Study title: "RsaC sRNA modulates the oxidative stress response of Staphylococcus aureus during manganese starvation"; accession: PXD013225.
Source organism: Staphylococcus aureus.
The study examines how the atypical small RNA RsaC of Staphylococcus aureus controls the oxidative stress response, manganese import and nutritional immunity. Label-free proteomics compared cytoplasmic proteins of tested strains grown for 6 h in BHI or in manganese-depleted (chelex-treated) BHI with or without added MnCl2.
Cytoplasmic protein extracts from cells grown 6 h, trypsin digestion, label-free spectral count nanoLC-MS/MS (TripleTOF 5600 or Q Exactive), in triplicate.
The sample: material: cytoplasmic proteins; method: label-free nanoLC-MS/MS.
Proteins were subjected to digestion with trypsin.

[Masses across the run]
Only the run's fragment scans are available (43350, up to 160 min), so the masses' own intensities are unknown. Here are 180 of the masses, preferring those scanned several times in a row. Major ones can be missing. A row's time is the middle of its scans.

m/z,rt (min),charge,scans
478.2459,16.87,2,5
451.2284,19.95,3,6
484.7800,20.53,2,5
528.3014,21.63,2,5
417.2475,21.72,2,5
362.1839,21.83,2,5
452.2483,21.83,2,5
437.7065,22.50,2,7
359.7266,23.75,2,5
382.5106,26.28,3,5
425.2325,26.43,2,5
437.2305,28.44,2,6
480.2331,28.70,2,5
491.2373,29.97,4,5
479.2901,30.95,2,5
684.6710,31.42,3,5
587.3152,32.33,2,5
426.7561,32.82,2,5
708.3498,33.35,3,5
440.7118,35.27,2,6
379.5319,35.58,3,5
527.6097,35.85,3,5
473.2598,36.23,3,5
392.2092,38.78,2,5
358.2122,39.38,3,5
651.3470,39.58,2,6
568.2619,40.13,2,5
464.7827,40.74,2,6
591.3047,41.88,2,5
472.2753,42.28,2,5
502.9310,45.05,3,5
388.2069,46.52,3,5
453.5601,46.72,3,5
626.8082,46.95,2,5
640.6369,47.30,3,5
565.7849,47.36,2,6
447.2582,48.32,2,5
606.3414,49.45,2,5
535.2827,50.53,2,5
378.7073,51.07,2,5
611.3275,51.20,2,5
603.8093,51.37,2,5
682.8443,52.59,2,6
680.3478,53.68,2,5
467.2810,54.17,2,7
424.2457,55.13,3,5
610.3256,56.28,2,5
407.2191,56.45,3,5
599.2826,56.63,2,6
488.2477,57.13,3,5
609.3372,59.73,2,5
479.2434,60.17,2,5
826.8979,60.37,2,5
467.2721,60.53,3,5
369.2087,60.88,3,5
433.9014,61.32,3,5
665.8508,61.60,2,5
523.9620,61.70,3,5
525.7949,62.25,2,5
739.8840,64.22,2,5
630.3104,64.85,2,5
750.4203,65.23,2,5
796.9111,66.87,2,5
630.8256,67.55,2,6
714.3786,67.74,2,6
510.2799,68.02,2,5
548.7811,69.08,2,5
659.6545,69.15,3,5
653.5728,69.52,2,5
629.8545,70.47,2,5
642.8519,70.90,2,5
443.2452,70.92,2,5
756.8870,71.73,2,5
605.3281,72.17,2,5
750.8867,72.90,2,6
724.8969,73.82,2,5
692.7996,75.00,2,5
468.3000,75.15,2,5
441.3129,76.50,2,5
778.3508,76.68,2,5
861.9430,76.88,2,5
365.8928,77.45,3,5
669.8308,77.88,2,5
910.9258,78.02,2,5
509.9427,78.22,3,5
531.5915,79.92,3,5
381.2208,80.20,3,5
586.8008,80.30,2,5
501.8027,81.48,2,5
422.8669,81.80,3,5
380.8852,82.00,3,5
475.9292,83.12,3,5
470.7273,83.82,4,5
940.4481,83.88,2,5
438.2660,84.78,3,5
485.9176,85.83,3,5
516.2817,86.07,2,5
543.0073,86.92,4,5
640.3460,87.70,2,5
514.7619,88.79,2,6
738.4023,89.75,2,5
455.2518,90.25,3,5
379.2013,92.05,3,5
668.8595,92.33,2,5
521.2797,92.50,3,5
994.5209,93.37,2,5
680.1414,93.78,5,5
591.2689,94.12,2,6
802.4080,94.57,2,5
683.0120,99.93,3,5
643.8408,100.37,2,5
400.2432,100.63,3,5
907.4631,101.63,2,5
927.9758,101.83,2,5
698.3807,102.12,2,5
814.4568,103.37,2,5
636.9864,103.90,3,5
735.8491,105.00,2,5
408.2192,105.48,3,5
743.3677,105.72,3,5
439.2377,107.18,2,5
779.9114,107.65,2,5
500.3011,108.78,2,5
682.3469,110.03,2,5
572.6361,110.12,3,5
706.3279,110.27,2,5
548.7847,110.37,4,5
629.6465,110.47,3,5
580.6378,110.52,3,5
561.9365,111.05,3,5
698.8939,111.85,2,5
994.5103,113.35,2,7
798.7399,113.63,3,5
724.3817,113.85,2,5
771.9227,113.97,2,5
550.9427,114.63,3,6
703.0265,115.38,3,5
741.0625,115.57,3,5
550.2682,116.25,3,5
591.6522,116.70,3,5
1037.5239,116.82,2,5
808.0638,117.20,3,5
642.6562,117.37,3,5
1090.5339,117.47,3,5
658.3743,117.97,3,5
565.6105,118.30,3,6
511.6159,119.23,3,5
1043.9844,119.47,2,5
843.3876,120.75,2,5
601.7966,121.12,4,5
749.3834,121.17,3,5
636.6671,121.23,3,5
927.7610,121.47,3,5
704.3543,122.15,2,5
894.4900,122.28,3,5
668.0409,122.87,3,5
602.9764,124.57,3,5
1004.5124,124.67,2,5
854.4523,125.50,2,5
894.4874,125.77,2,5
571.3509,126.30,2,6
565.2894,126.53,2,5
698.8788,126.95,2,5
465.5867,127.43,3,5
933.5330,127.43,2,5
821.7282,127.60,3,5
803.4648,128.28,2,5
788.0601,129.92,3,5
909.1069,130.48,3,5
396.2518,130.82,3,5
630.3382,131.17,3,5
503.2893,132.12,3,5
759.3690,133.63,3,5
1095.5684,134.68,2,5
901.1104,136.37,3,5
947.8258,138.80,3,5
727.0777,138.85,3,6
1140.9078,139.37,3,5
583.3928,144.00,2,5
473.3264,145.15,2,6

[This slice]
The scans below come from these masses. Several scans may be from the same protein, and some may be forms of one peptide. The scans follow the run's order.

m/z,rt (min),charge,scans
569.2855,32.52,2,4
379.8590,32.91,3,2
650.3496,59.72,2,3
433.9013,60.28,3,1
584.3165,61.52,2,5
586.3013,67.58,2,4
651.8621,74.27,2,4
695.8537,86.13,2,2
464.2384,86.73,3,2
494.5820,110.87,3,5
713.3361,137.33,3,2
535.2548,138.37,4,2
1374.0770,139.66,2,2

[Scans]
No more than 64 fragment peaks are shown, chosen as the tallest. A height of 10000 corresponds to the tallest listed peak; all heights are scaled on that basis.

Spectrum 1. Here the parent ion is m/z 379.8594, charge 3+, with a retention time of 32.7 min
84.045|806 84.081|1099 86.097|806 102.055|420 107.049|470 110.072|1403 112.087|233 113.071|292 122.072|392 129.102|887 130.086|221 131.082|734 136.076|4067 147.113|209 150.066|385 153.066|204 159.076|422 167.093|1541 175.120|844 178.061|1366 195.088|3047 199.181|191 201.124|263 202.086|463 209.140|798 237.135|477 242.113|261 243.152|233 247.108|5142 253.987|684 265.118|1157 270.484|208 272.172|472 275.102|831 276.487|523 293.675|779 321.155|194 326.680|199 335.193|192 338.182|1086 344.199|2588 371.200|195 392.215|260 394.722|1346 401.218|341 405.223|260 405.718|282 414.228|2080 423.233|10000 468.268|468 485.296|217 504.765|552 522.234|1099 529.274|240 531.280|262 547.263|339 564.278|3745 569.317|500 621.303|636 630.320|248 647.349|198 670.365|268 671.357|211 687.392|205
Peptide: EYGTTTGRPR
Estimated confidence: 0.99
From: Adenylosuccinate synthetase (purA, P65884)
Annotated peaks: {"y8^2+": 423.23, "imm Y": 136.08, "y6^2+": 344.20, "y8-H2O^2+": 414.23, "y7^2+": 394.72, "a2": 265.12, "y1": 175.12, "b2-H2O": 275.10, "imm E-H2O": 84.05, "y5^2+": 293.68, "GT-CO internal": 131.08, "y9^2+": 504.77, "y5-NH3": 569.32, "y2": 272.17, "y4-NH3": 468.27, "GT internal": 159.08, "a1": 102.06, "y6-NH3": 670.37, "y4^2+": 243.15, "imm R-NH3": 112.09, "y4": 485.30, "y6": 687.39, "y6-H2O^2+": 335.19}

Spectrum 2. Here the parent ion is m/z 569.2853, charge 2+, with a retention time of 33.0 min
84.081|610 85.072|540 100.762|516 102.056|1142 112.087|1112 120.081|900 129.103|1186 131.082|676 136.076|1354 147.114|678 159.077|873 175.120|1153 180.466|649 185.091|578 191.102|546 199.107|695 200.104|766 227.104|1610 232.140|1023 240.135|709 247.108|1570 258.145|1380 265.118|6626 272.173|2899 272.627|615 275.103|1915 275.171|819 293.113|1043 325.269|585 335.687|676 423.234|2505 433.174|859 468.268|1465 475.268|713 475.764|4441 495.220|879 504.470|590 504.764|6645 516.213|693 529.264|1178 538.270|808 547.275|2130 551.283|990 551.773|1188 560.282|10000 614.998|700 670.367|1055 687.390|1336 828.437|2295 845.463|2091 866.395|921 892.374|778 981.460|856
Same neutral mass as scan 1, at another charge and at about the same time. Shared peaks include scan 1's y1, y2, y6, y8^2+ and y9^2+.
Peptide: EYGTTTGRPR
Estimated confidence: 0.99
From: Adenylosuccinate synthetase (purA, P65884)
Annotated peaks: {"p-H2O^2+": 560.28, "y9^2+": 504.76, "a2": 265.12, "y2": 272.17, "y8^2+": 423.23, "y8-NH3": 828.44, "y8": 845.46, "b2-H2O": 275.10, "y4-NH3": 468.27, "imm Y": 136.08, "y6": 687.39, "y1": 175.12, "a1": 102.06, "imm R-NH3": 112.09, "y6-NH3": 670.37, "b2": 293.11, "b8": 866.40, "GT internal": 159.08, "b4-H2O": 433.17, "GT-CO internal": 131.08, "y6-NH3^2+": 335.69}

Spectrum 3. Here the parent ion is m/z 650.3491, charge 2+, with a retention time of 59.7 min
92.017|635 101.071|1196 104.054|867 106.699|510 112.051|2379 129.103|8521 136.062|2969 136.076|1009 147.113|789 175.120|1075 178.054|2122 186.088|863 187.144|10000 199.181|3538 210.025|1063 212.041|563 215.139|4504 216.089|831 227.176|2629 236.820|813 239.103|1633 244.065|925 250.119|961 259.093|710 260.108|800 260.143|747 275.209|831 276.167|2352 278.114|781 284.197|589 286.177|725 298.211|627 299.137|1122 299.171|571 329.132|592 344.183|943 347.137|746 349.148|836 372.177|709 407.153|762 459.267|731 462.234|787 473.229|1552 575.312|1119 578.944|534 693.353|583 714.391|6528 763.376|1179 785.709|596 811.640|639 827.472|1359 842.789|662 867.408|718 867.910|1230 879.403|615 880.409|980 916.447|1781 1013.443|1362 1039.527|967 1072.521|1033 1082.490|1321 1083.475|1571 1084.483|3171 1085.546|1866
Peptide: TLEELPENARK
Estimated confidence: 0.99
From: Adenylosuccinate synthetase (purA, P65884)
Annotated peaks: {"a2": 187.14, "y1-H2O": 129.10, "y6": 714.39, "b2": 215.14, "y9": 1085.55, "b4": 473.23, "y7": 827.47, "b3": 344.18, "y1": 147.11, "LEE internal": 372.18}

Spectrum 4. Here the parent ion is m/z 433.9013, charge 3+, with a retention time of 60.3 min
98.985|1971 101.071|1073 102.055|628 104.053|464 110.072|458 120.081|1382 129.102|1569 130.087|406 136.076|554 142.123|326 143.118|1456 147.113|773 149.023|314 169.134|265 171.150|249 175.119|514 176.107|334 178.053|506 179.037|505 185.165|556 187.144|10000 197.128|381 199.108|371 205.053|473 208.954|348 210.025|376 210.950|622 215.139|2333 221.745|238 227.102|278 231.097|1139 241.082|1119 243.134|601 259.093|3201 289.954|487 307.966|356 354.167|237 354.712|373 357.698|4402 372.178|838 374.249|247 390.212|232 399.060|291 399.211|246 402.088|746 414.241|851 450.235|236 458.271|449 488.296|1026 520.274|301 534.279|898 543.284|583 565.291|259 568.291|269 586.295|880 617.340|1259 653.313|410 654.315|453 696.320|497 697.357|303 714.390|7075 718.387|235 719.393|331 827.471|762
The same neutral mass as scan 3, in a different charge state. Shared peaks include that scan's b2, y1, y6 and y7.
Peptide: TLEELPENARK
Estimated confidence: 0.99
From: Adenylosuccinate synthetase (purA, P65884)
Annotated peaks: {"a2": 187.14, "y6": 714.39, "y6^2+": 357.70, "EE internal": 259.09, "b2": 215.14, "y1-H2O": 129.10, "y5": 617.34, "EE-CO internal": 231.10, "EE-H2O internal": 241.08, "y4": 488.30, "y9-H2O^2+": 534.28, "y7^2+": 414.24, "LEE internal": 372.18, "y1": 147.11, "y7": 827.47, "imm E": 102.06, "LE internal": 243.13, "y9^2+": 543.28, "y1-NH3": 130.09, "b2-H2O": 197.13, "PE-CO internal": 199.11, "PE internal": 227.10, "y3": 374.25, "LEE-H2O internal": 354.17}

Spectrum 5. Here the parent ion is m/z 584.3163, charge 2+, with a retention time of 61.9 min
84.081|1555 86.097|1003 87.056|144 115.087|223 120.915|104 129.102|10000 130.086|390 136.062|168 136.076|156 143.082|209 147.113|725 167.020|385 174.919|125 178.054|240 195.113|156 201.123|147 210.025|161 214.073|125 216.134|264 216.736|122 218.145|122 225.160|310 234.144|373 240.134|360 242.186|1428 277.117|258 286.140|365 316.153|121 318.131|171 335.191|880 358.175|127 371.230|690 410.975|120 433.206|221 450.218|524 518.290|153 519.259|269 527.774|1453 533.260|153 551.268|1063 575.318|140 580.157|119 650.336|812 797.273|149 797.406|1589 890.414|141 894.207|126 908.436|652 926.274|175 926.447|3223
Peptide: LKEFVTDTSK
Estimated confidence: 0.99
From: Adenylosuccinate synthetase (purA, P65884)
Annotated peaks: {"y1-H2O": 129.10, "y8": 926.45, "y7": 797.41, "imm K-NH3": 84.08, "y9^2+": 527.77, "b2": 242.19, "y5": 551.27, "imm L/I": 86.10, "y3": 335.19, "y6": 650.34, "y1": 147.11, "b3": 371.23, "y8-H2O": 908.44, "y4": 450.22, "y1-NH3": 130.09, "y2": 234.14, "b2-NH3": 225.16, "y9-NH3^2+": 519.26, "y2-H2O": 216.13, "EF internal": 277.12, "TDT internal": 318.13, "y5-H2O": 533.26, "b4": 518.29, "VT internal": 201.12, "p-H2O^2+": 575.32, "VTD internal": 316.15}

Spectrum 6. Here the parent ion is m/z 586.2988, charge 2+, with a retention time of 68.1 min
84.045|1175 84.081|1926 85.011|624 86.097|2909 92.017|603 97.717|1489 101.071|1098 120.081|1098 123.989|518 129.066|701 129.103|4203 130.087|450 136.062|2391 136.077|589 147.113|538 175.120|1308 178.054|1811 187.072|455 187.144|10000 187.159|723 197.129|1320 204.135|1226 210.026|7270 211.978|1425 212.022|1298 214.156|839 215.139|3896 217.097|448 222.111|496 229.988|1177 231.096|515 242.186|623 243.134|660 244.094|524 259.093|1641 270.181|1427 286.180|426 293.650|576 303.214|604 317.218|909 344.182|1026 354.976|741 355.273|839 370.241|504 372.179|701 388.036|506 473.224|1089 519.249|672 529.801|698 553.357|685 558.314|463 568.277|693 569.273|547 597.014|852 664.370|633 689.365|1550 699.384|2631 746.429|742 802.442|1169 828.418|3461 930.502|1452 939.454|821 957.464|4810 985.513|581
Compared with scan 4, this peptide measures about 128.10 Da lighter. Recurring here: that scan's b2. Shifted by that mass, divided by the ion's charge: scan 4's y6^2+ to 293.65 (y5^2+ here), y7 to 699.38 (y6 here).
Peptide: TLEELPENAR
Estimated confidence: 0.99
From: Adenylosuccinate synthetase (purA, P65884)
Annotated peaks: {"a2": 187.14, "y8": 957.46, "b2": 215.14, "y7": 828.42, "imm L/I": 86.10, "y6": 699.38, "b2-H2O": 197.13, "y1": 175.12, "imm E-H2O": 84.05, "b4": 473.22, "b3": 344.18, "y8-H2O": 939.45, "LEE internal": 372.18, "y5-H2O": 568.28, "y5^2+": 293.65, "y5-NH3": 569.27}

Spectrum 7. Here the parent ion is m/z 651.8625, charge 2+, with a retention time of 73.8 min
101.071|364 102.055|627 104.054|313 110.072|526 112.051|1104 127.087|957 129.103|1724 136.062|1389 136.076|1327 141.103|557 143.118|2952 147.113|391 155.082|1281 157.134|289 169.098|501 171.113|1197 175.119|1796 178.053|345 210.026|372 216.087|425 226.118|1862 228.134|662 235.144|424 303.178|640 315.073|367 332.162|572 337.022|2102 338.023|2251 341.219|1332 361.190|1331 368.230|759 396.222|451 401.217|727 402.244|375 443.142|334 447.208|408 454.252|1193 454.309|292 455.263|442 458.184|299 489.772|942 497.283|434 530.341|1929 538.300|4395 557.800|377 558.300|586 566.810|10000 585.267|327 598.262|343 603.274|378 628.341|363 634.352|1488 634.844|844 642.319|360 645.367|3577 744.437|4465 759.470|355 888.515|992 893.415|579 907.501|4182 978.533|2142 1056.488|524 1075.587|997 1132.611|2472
Peptide: GIGPAYVDKVQR
Estimated confidence: 0.99
From: Adenylosuccinate synthetase (purA, P65884)
Annotated peaks: {"y10^2+": 566.81, "y6": 744.44, "y9^2+": 538.30, "y7": 907.50, "y5": 645.37, "a2": 143.12, "y10": 1132.61, "y8": 978.53, "y4": 530.34, "GPA internal": 226.12, "y1": 175.12, "imm Y": 136.08, "GP internal": 155.08, "b2": 171.11, "y7^2+": 454.25, "y9": 1075.59, "GP-CO internal": 127.09, "y8^2+": 489.77, "a5": 368.23, "b3": 228.13, "y2": 303.18, "y10-NH3^2+": 558.30, "PAY internal": 332.16, "PA-CO internal": 141.10, "PA internal": 169.10, "b5": 396.22, "y10-H2O^2+": 557.80, "y3": 402.24, "imm Q": 101.07, "y5-NH3": 628.34}

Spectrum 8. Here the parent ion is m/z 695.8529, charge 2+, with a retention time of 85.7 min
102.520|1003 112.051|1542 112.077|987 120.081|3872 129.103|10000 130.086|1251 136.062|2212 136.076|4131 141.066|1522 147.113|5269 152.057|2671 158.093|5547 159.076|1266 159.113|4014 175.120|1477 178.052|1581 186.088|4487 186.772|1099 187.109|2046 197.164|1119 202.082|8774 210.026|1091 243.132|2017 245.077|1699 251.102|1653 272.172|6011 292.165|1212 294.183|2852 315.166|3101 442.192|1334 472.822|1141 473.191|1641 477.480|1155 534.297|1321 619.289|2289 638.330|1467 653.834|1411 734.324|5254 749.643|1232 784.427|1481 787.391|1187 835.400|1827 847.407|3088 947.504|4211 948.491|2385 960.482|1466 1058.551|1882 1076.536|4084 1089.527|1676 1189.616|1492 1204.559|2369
Peptide: SNIEYKQAYFK
Estimated confidence: 0.99
From: Adenylosuccinate synthetase (purA, P65884)
Annotated peaks: {"y1-H2O": 129.10, "b2": 202.08, "y1": 147.11, "y7": 947.50, "imm Y": 136.08, "y8": 1076.54, "imm F": 120.08, "b3": 315.17, "y2": 294.18, "y8-H2O": 1058.55, "y9": 1189.62, "y6": 784.43, "y1-NH3": 130.09}
Another precursor seems to contribute: NADELLDEDVEK [z=2] - b2 186.09, y5 619.29, y6 734.32, y7 847.41, y8 960.48, y9 1089.53, y10 1204.56

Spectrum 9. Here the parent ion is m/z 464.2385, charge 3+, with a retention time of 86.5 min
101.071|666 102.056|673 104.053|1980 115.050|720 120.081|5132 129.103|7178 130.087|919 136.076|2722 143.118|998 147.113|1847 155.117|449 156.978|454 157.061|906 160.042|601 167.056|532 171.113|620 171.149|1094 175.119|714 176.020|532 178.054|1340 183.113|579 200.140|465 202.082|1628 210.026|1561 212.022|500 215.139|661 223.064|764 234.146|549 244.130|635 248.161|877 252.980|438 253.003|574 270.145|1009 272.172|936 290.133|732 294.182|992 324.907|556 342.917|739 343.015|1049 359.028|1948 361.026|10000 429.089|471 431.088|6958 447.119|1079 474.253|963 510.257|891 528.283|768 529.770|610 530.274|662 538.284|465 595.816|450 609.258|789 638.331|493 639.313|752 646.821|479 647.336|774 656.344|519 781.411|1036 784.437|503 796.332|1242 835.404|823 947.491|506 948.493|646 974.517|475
The same neutral mass as scan 8, at another charge. The peaks in common include scan 8's b2, y1, y2, y6 and y7.
Peptide: SNIEYKQAYFK
Estimated confidence: 0.99
From: Adenylosuccinate synthetase (purA, P65884)
Annotated peaks: {"y1-H2O": 129.10, "imm F": 120.08, "imm Y": 136.08, "y1": 147.11, "b2": 202.08, "y2": 294.18, "y7^2+": 474.25, "y1-NH3": 130.09, "y4": 528.28, "y5-NH3": 639.31, "imm E": 102.06, "imm Q": 101.07, "y8-H2O^2+ iso1": 530.27, "y8-H2O^2+": 529.77, "y5": 656.34, "y7": 947.49, "y6": 784.44}

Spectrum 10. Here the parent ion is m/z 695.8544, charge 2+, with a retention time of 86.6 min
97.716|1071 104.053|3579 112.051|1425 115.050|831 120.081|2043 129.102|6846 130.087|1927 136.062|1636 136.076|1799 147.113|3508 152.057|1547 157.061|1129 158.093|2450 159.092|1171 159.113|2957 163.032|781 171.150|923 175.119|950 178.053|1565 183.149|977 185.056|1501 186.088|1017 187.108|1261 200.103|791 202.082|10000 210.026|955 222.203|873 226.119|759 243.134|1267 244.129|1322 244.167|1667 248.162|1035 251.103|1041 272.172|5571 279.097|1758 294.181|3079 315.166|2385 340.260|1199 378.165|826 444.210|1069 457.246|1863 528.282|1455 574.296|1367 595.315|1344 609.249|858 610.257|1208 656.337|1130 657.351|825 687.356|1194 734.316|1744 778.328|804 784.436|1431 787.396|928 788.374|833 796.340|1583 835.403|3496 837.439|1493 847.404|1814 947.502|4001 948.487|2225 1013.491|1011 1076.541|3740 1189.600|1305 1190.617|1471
Same neutral mass as scan 9, in a different charge state and at about the same time. Shared peaks include scan 9's b2, y1, y2, y4, y5, y6 and y7.
Peptide: SNIEYKQAYFK
Estimated confidence: 0.99
From: Adenylosuccinate synthetase (purA, P65884)
Annotated peaks: {"b2": 202.08, "y1-H2O": 129.10, "y7": 947.50, "y8": 1076.54, "y1": 147.11, "y2": 294.18, "b3": 315.17, "imm F": 120.08, "y1-NH3": 130.09, "y3": 457.25, "imm Y": 136.08, "b2-NH3": 185.06, "y4": 528.28, "y6": 784.44, "y9^2+": 595.32, "y5": 656.34, "b4": 444.21}

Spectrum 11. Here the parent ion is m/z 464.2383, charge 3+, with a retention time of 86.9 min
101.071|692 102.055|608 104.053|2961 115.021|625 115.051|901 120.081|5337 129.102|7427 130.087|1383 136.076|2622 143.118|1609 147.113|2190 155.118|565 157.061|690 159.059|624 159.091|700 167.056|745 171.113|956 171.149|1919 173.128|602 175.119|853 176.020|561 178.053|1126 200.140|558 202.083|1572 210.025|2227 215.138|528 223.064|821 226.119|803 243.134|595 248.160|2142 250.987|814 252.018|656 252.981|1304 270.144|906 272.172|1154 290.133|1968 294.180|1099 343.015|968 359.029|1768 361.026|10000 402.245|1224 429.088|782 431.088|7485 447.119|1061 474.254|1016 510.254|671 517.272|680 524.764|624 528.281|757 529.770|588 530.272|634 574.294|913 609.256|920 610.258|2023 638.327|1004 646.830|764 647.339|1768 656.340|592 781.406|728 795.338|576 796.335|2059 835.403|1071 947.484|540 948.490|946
Same precursor as scan 9 and at about the same time. Shared peaks include scan 9's b2, y1, y2, y4, y5 and y7^2+.
Peptide: SNIEYKQAYFK
Estimated confidence: 0.99
From: Adenylosuccinate synthetase (purA, P65884)
Annotated peaks: {"y1-H2O": 129.10, "imm F": 120.08, "imm Y": 136.08, "y1": 147.11, "b2": 202.08, "y1-NH3": 130.09, "y2": 294.18, "y7^2+": 474.25, "y4": 528.28, "imm Q": 101.07, "y8-H2O^2+ iso1": 530.27, "imm E": 102.06, "y5": 656.34, "y8-H2O^2+": 529.77}
Another precursor seems to contribute: VVDKINFGDGVAR [z=3] - y1 175.12, y4 402.25, y5 517.27, y6 574.29, y8 835.40, y9 948.49

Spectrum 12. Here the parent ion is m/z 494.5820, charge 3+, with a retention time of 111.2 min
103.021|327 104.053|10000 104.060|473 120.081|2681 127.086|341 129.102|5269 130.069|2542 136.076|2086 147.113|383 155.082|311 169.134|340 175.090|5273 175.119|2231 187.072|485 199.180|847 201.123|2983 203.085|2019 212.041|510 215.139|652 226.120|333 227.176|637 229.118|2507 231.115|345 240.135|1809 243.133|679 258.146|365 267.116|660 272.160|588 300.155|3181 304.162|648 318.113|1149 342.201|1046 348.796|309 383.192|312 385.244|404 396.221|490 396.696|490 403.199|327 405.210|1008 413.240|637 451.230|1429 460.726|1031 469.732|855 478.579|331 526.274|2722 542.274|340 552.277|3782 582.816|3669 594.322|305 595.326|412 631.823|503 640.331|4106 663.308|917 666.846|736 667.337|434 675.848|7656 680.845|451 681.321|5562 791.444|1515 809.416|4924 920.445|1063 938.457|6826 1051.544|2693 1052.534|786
Peptide: MADLLEKETFER
Estimated confidence: 0.99
From: Adenylosuccinate synthetase (purA, P65884)
Annotated peaks: {"imm M": 104.05, "y11^2+": 675.85, "y7": 938.46, "y5": 681.32, "a2": 175.09, "y6": 809.42, "y10^2+": 640.33, "y4": 552.28, "y9^2+": 582.82, "ADL internal": 300.16, "DL-CO internal": 201.12, "y8^2+": 526.27, "y8": 1051.54, "imm F": 120.08, "DL internal": 229.12, "y1": 175.12, "b2": 203.09, "EK-H2O internal": 240.14, "y3": 451.23, "b3": 318.11, "y7-H2O": 920.45, "DLL internal": 342.20, "y7-H2O^2+": 460.73, "y6^2+": 405.21, "y5-H2O": 663.31, "y7^2+": 469.73, "LL-CO internal": 199.18, "y11-H2O^2+": 666.85, "LE internal": 243.13, "LE-CO internal": 215.14, "y2": 304.16, "LL internal": 227.18, "ADLL internal": 413.24, "y10-NH3^2+": 631.82, "y6-NH3^2+": 396.70, "AD internal": 187.07, "y11-NH3^2+": 667.34, "EK internal": 258.15, "y3^2+": 226.12}

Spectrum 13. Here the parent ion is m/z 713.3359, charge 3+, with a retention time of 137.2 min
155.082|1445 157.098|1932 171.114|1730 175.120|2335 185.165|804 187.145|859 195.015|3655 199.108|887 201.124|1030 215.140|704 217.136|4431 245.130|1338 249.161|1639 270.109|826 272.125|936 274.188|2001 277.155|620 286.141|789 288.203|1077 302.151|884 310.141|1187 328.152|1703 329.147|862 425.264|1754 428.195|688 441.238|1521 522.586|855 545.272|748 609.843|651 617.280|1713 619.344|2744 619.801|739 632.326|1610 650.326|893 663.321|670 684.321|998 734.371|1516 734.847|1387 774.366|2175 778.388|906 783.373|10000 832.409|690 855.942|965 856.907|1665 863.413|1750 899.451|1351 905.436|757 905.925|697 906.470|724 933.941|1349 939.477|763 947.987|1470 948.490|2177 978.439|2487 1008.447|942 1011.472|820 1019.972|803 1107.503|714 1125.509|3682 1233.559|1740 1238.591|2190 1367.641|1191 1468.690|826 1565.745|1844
Peptide: VGDGPFPTELFDEDGHHIR
Estimated confidence: 0.99
From: Adenylosuccinate synthetase (purA, P65884)
Annotated peaks: {"y13^2+": 783.37, "PF-CO internal": 217.14, "y9": 1125.51, "y5": 619.34, "y8": 978.44, "y1": 175.12, "y10": 1238.59, "y13-H2O^2+": 774.37, "b2": 157.10, "y13": 1565.75, "y3": 425.26, "y7": 863.41, "PT-CO internal": 171.11, "PTE internal": 328.15, "y14^2+": 856.91, "PTEL internal": 441.24, "y6": 734.37, "GP internal": 155.08, "y12^2+": 734.85, "y16^2+": 933.94, "PF internal": 245.13, "y11": 1367.64, "PTE-H2O internal": 310.14, "y2": 288.20, "y11^2+": 684.32, "b3": 272.13, "PT internal": 199.11, "GPF internal": 302.15, "b4": 329.15, "DGP internal": 270.11, "y12": 1468.69, "y18^2+": 1019.97, "y15^2+": 905.44, "y10^2+": 619.80, "y9-H2O": 1107.50}

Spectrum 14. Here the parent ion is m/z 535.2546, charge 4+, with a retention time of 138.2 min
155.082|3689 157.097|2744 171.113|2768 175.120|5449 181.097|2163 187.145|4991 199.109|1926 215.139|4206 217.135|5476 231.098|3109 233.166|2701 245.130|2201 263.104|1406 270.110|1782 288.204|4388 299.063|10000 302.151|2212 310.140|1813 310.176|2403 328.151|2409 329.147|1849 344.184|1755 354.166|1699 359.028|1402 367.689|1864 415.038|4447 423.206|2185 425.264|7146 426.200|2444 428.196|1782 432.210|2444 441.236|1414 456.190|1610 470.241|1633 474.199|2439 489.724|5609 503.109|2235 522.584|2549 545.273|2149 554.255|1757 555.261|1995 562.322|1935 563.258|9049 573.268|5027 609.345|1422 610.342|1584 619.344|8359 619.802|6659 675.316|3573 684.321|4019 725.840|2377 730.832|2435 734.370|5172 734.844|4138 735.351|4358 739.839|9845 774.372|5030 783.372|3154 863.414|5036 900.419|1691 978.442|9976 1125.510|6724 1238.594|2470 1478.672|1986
Same neutral mass as scan 13, in a different charge state. The peaks in common include that scan's y7, y8, y9, y10, y10^2+, y11^2+, y12^2+ and y13^2+.
Peptide: VGDGPFPTELFDEDGHHIR
Estimated confidence: 0.99
From: Adenylosuccinate synthetase (purA, P65884)
Annotated peaks: {"y8": 978.44, "y9^2+": 563.26, "y5": 619.34, "y3": 425.26, "y9": 1125.51, "y10^2+": 619.80, "y8^2+": 489.72, "PF-CO internal": 217.14, "y1": 175.12, "y6": 734.37, "y7": 863.41, "y13-H2O^2+": 774.37, "b6": 573.27, "y2": 288.20, "y12^2+ iso1": 735.35, "y12^2+": 734.84, "y11^2+": 684.32, "GP internal": 155.08, "y11-H2O^2+": 675.32, "y13^2+": 783.37, "TE internal": 231.10, "PT-CO internal": 171.11, "b2": 157.10, "y13^3+": 522.58, "y10": 1238.59, "b5": 426.20, "y7^2+": 432.21, "PTE internal": 328.15, "y5^2+": 310.18, "y12-H2O^2+": 725.84, "GPF internal": 302.15, "PF internal": 245.13, "y7-H2O^2+": 423.21, "PT-H2O internal": 181.10, "a6": 545.27, "b6-H2O": 555.26, "y4": 562.32, "PT internal": 199.11, "y6^2+": 367.69, "b4": 329.15, "PTE-H2O internal": 310.14, "DGP internal": 270.11, "y9-H2O^2+": 554.26, "TEL internal": 344.18, "b9": 900.42, "PTEL internal": 441.24, "FD internal": 263.10}

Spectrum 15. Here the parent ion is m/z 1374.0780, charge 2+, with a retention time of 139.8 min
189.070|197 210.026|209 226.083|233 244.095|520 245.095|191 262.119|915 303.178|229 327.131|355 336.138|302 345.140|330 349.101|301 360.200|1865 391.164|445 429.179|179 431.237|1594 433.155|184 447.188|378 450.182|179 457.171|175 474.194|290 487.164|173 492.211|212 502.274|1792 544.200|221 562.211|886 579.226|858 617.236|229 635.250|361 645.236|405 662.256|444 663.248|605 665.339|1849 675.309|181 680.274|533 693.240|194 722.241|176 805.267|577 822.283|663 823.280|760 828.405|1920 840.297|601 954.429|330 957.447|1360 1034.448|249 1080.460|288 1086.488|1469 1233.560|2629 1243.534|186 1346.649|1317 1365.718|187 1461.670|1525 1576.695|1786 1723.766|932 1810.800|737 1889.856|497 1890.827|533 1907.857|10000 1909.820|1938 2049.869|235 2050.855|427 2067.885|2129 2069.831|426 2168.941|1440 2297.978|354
Peptide: GMFNETC[Carbamidomethyl]PSFDDIFEEYYAAGQR
Estimated confidence: 0.99
From: Adenylosuccinate synthetase (purA, P65884)
Annotated peaks: {"y16": 1907.86, "y10": 1233.56, "y17": 2067.89, "y7": 828.41, "y3": 360.20, "y6": 665.34, "y5": 502.27, "y13": 1576.70, "y4": 431.24, "y12": 1461.67, "y9": 1086.49, "y18": 2168.94, "y8": 957.45, "y11": 1346.65, "y14": 1723.77, "FN internal": 262.12, "b5": 579.23, "b7-NH3": 823.28, "y15": 1810.80, "b6-NH3": 663.25, "b7": 840.30, "b6": 680.27, "y16-NH3": 1890.83, "NE internal": 244.10, "y16-H2O": 1889.86, "FNE internal": 391.16, "y17-NH3": 2050.86, "PSFD internal": 447.19, "NET-H2O internal": 327.13, "y19": 2297.98, "y16^2+": 954.43, "NET internal": 345.14, "b3": 336.14, "y17^2+": 1034.45, "y17-H2O": 2049.87, "NE-H2O internal": 226.08, "y2": 303.18, "FNET internal": 492.21, "b2": 189.07, "b4-NH3": 433.16, "b4": 450.18}

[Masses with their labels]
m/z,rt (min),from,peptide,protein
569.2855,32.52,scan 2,EYGTTTGRPR,purA
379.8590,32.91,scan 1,EYGTTTGRPR,purA
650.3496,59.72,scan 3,TLEELPENARK,purA
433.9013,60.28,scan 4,TLEELPENARK,purA
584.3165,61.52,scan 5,LKEFVTDTSK,purA
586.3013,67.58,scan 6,TLEELPENAR,purA
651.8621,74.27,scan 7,GIGPAYVDKVQR,purA
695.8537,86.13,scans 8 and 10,SNIEYKQAYFK,purA
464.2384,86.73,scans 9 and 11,SNIEYKQAYFK,purA
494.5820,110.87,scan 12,MADLLEKETFER,purA
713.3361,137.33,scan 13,VGDGPFPTELFDEDGHHIR,purA
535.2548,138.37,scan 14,VGDGPFPTELFDEDGHHIR,purA
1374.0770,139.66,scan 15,GMFNETC[Carbamidomethyl]PSFDDIFEEYYAAGQR,purA

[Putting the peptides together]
- Scans 1, 2, 3, 4, 5, 6, 7, 8, 9, 10, 11, 12, 13, 14 and 15: 9 peptides of Adenylosuccinate synthetase (purA, P65884). These scans cover residues 131-142, 147-158, 162-205, 272-290, 295-304 and 385-395 of its 427 residues.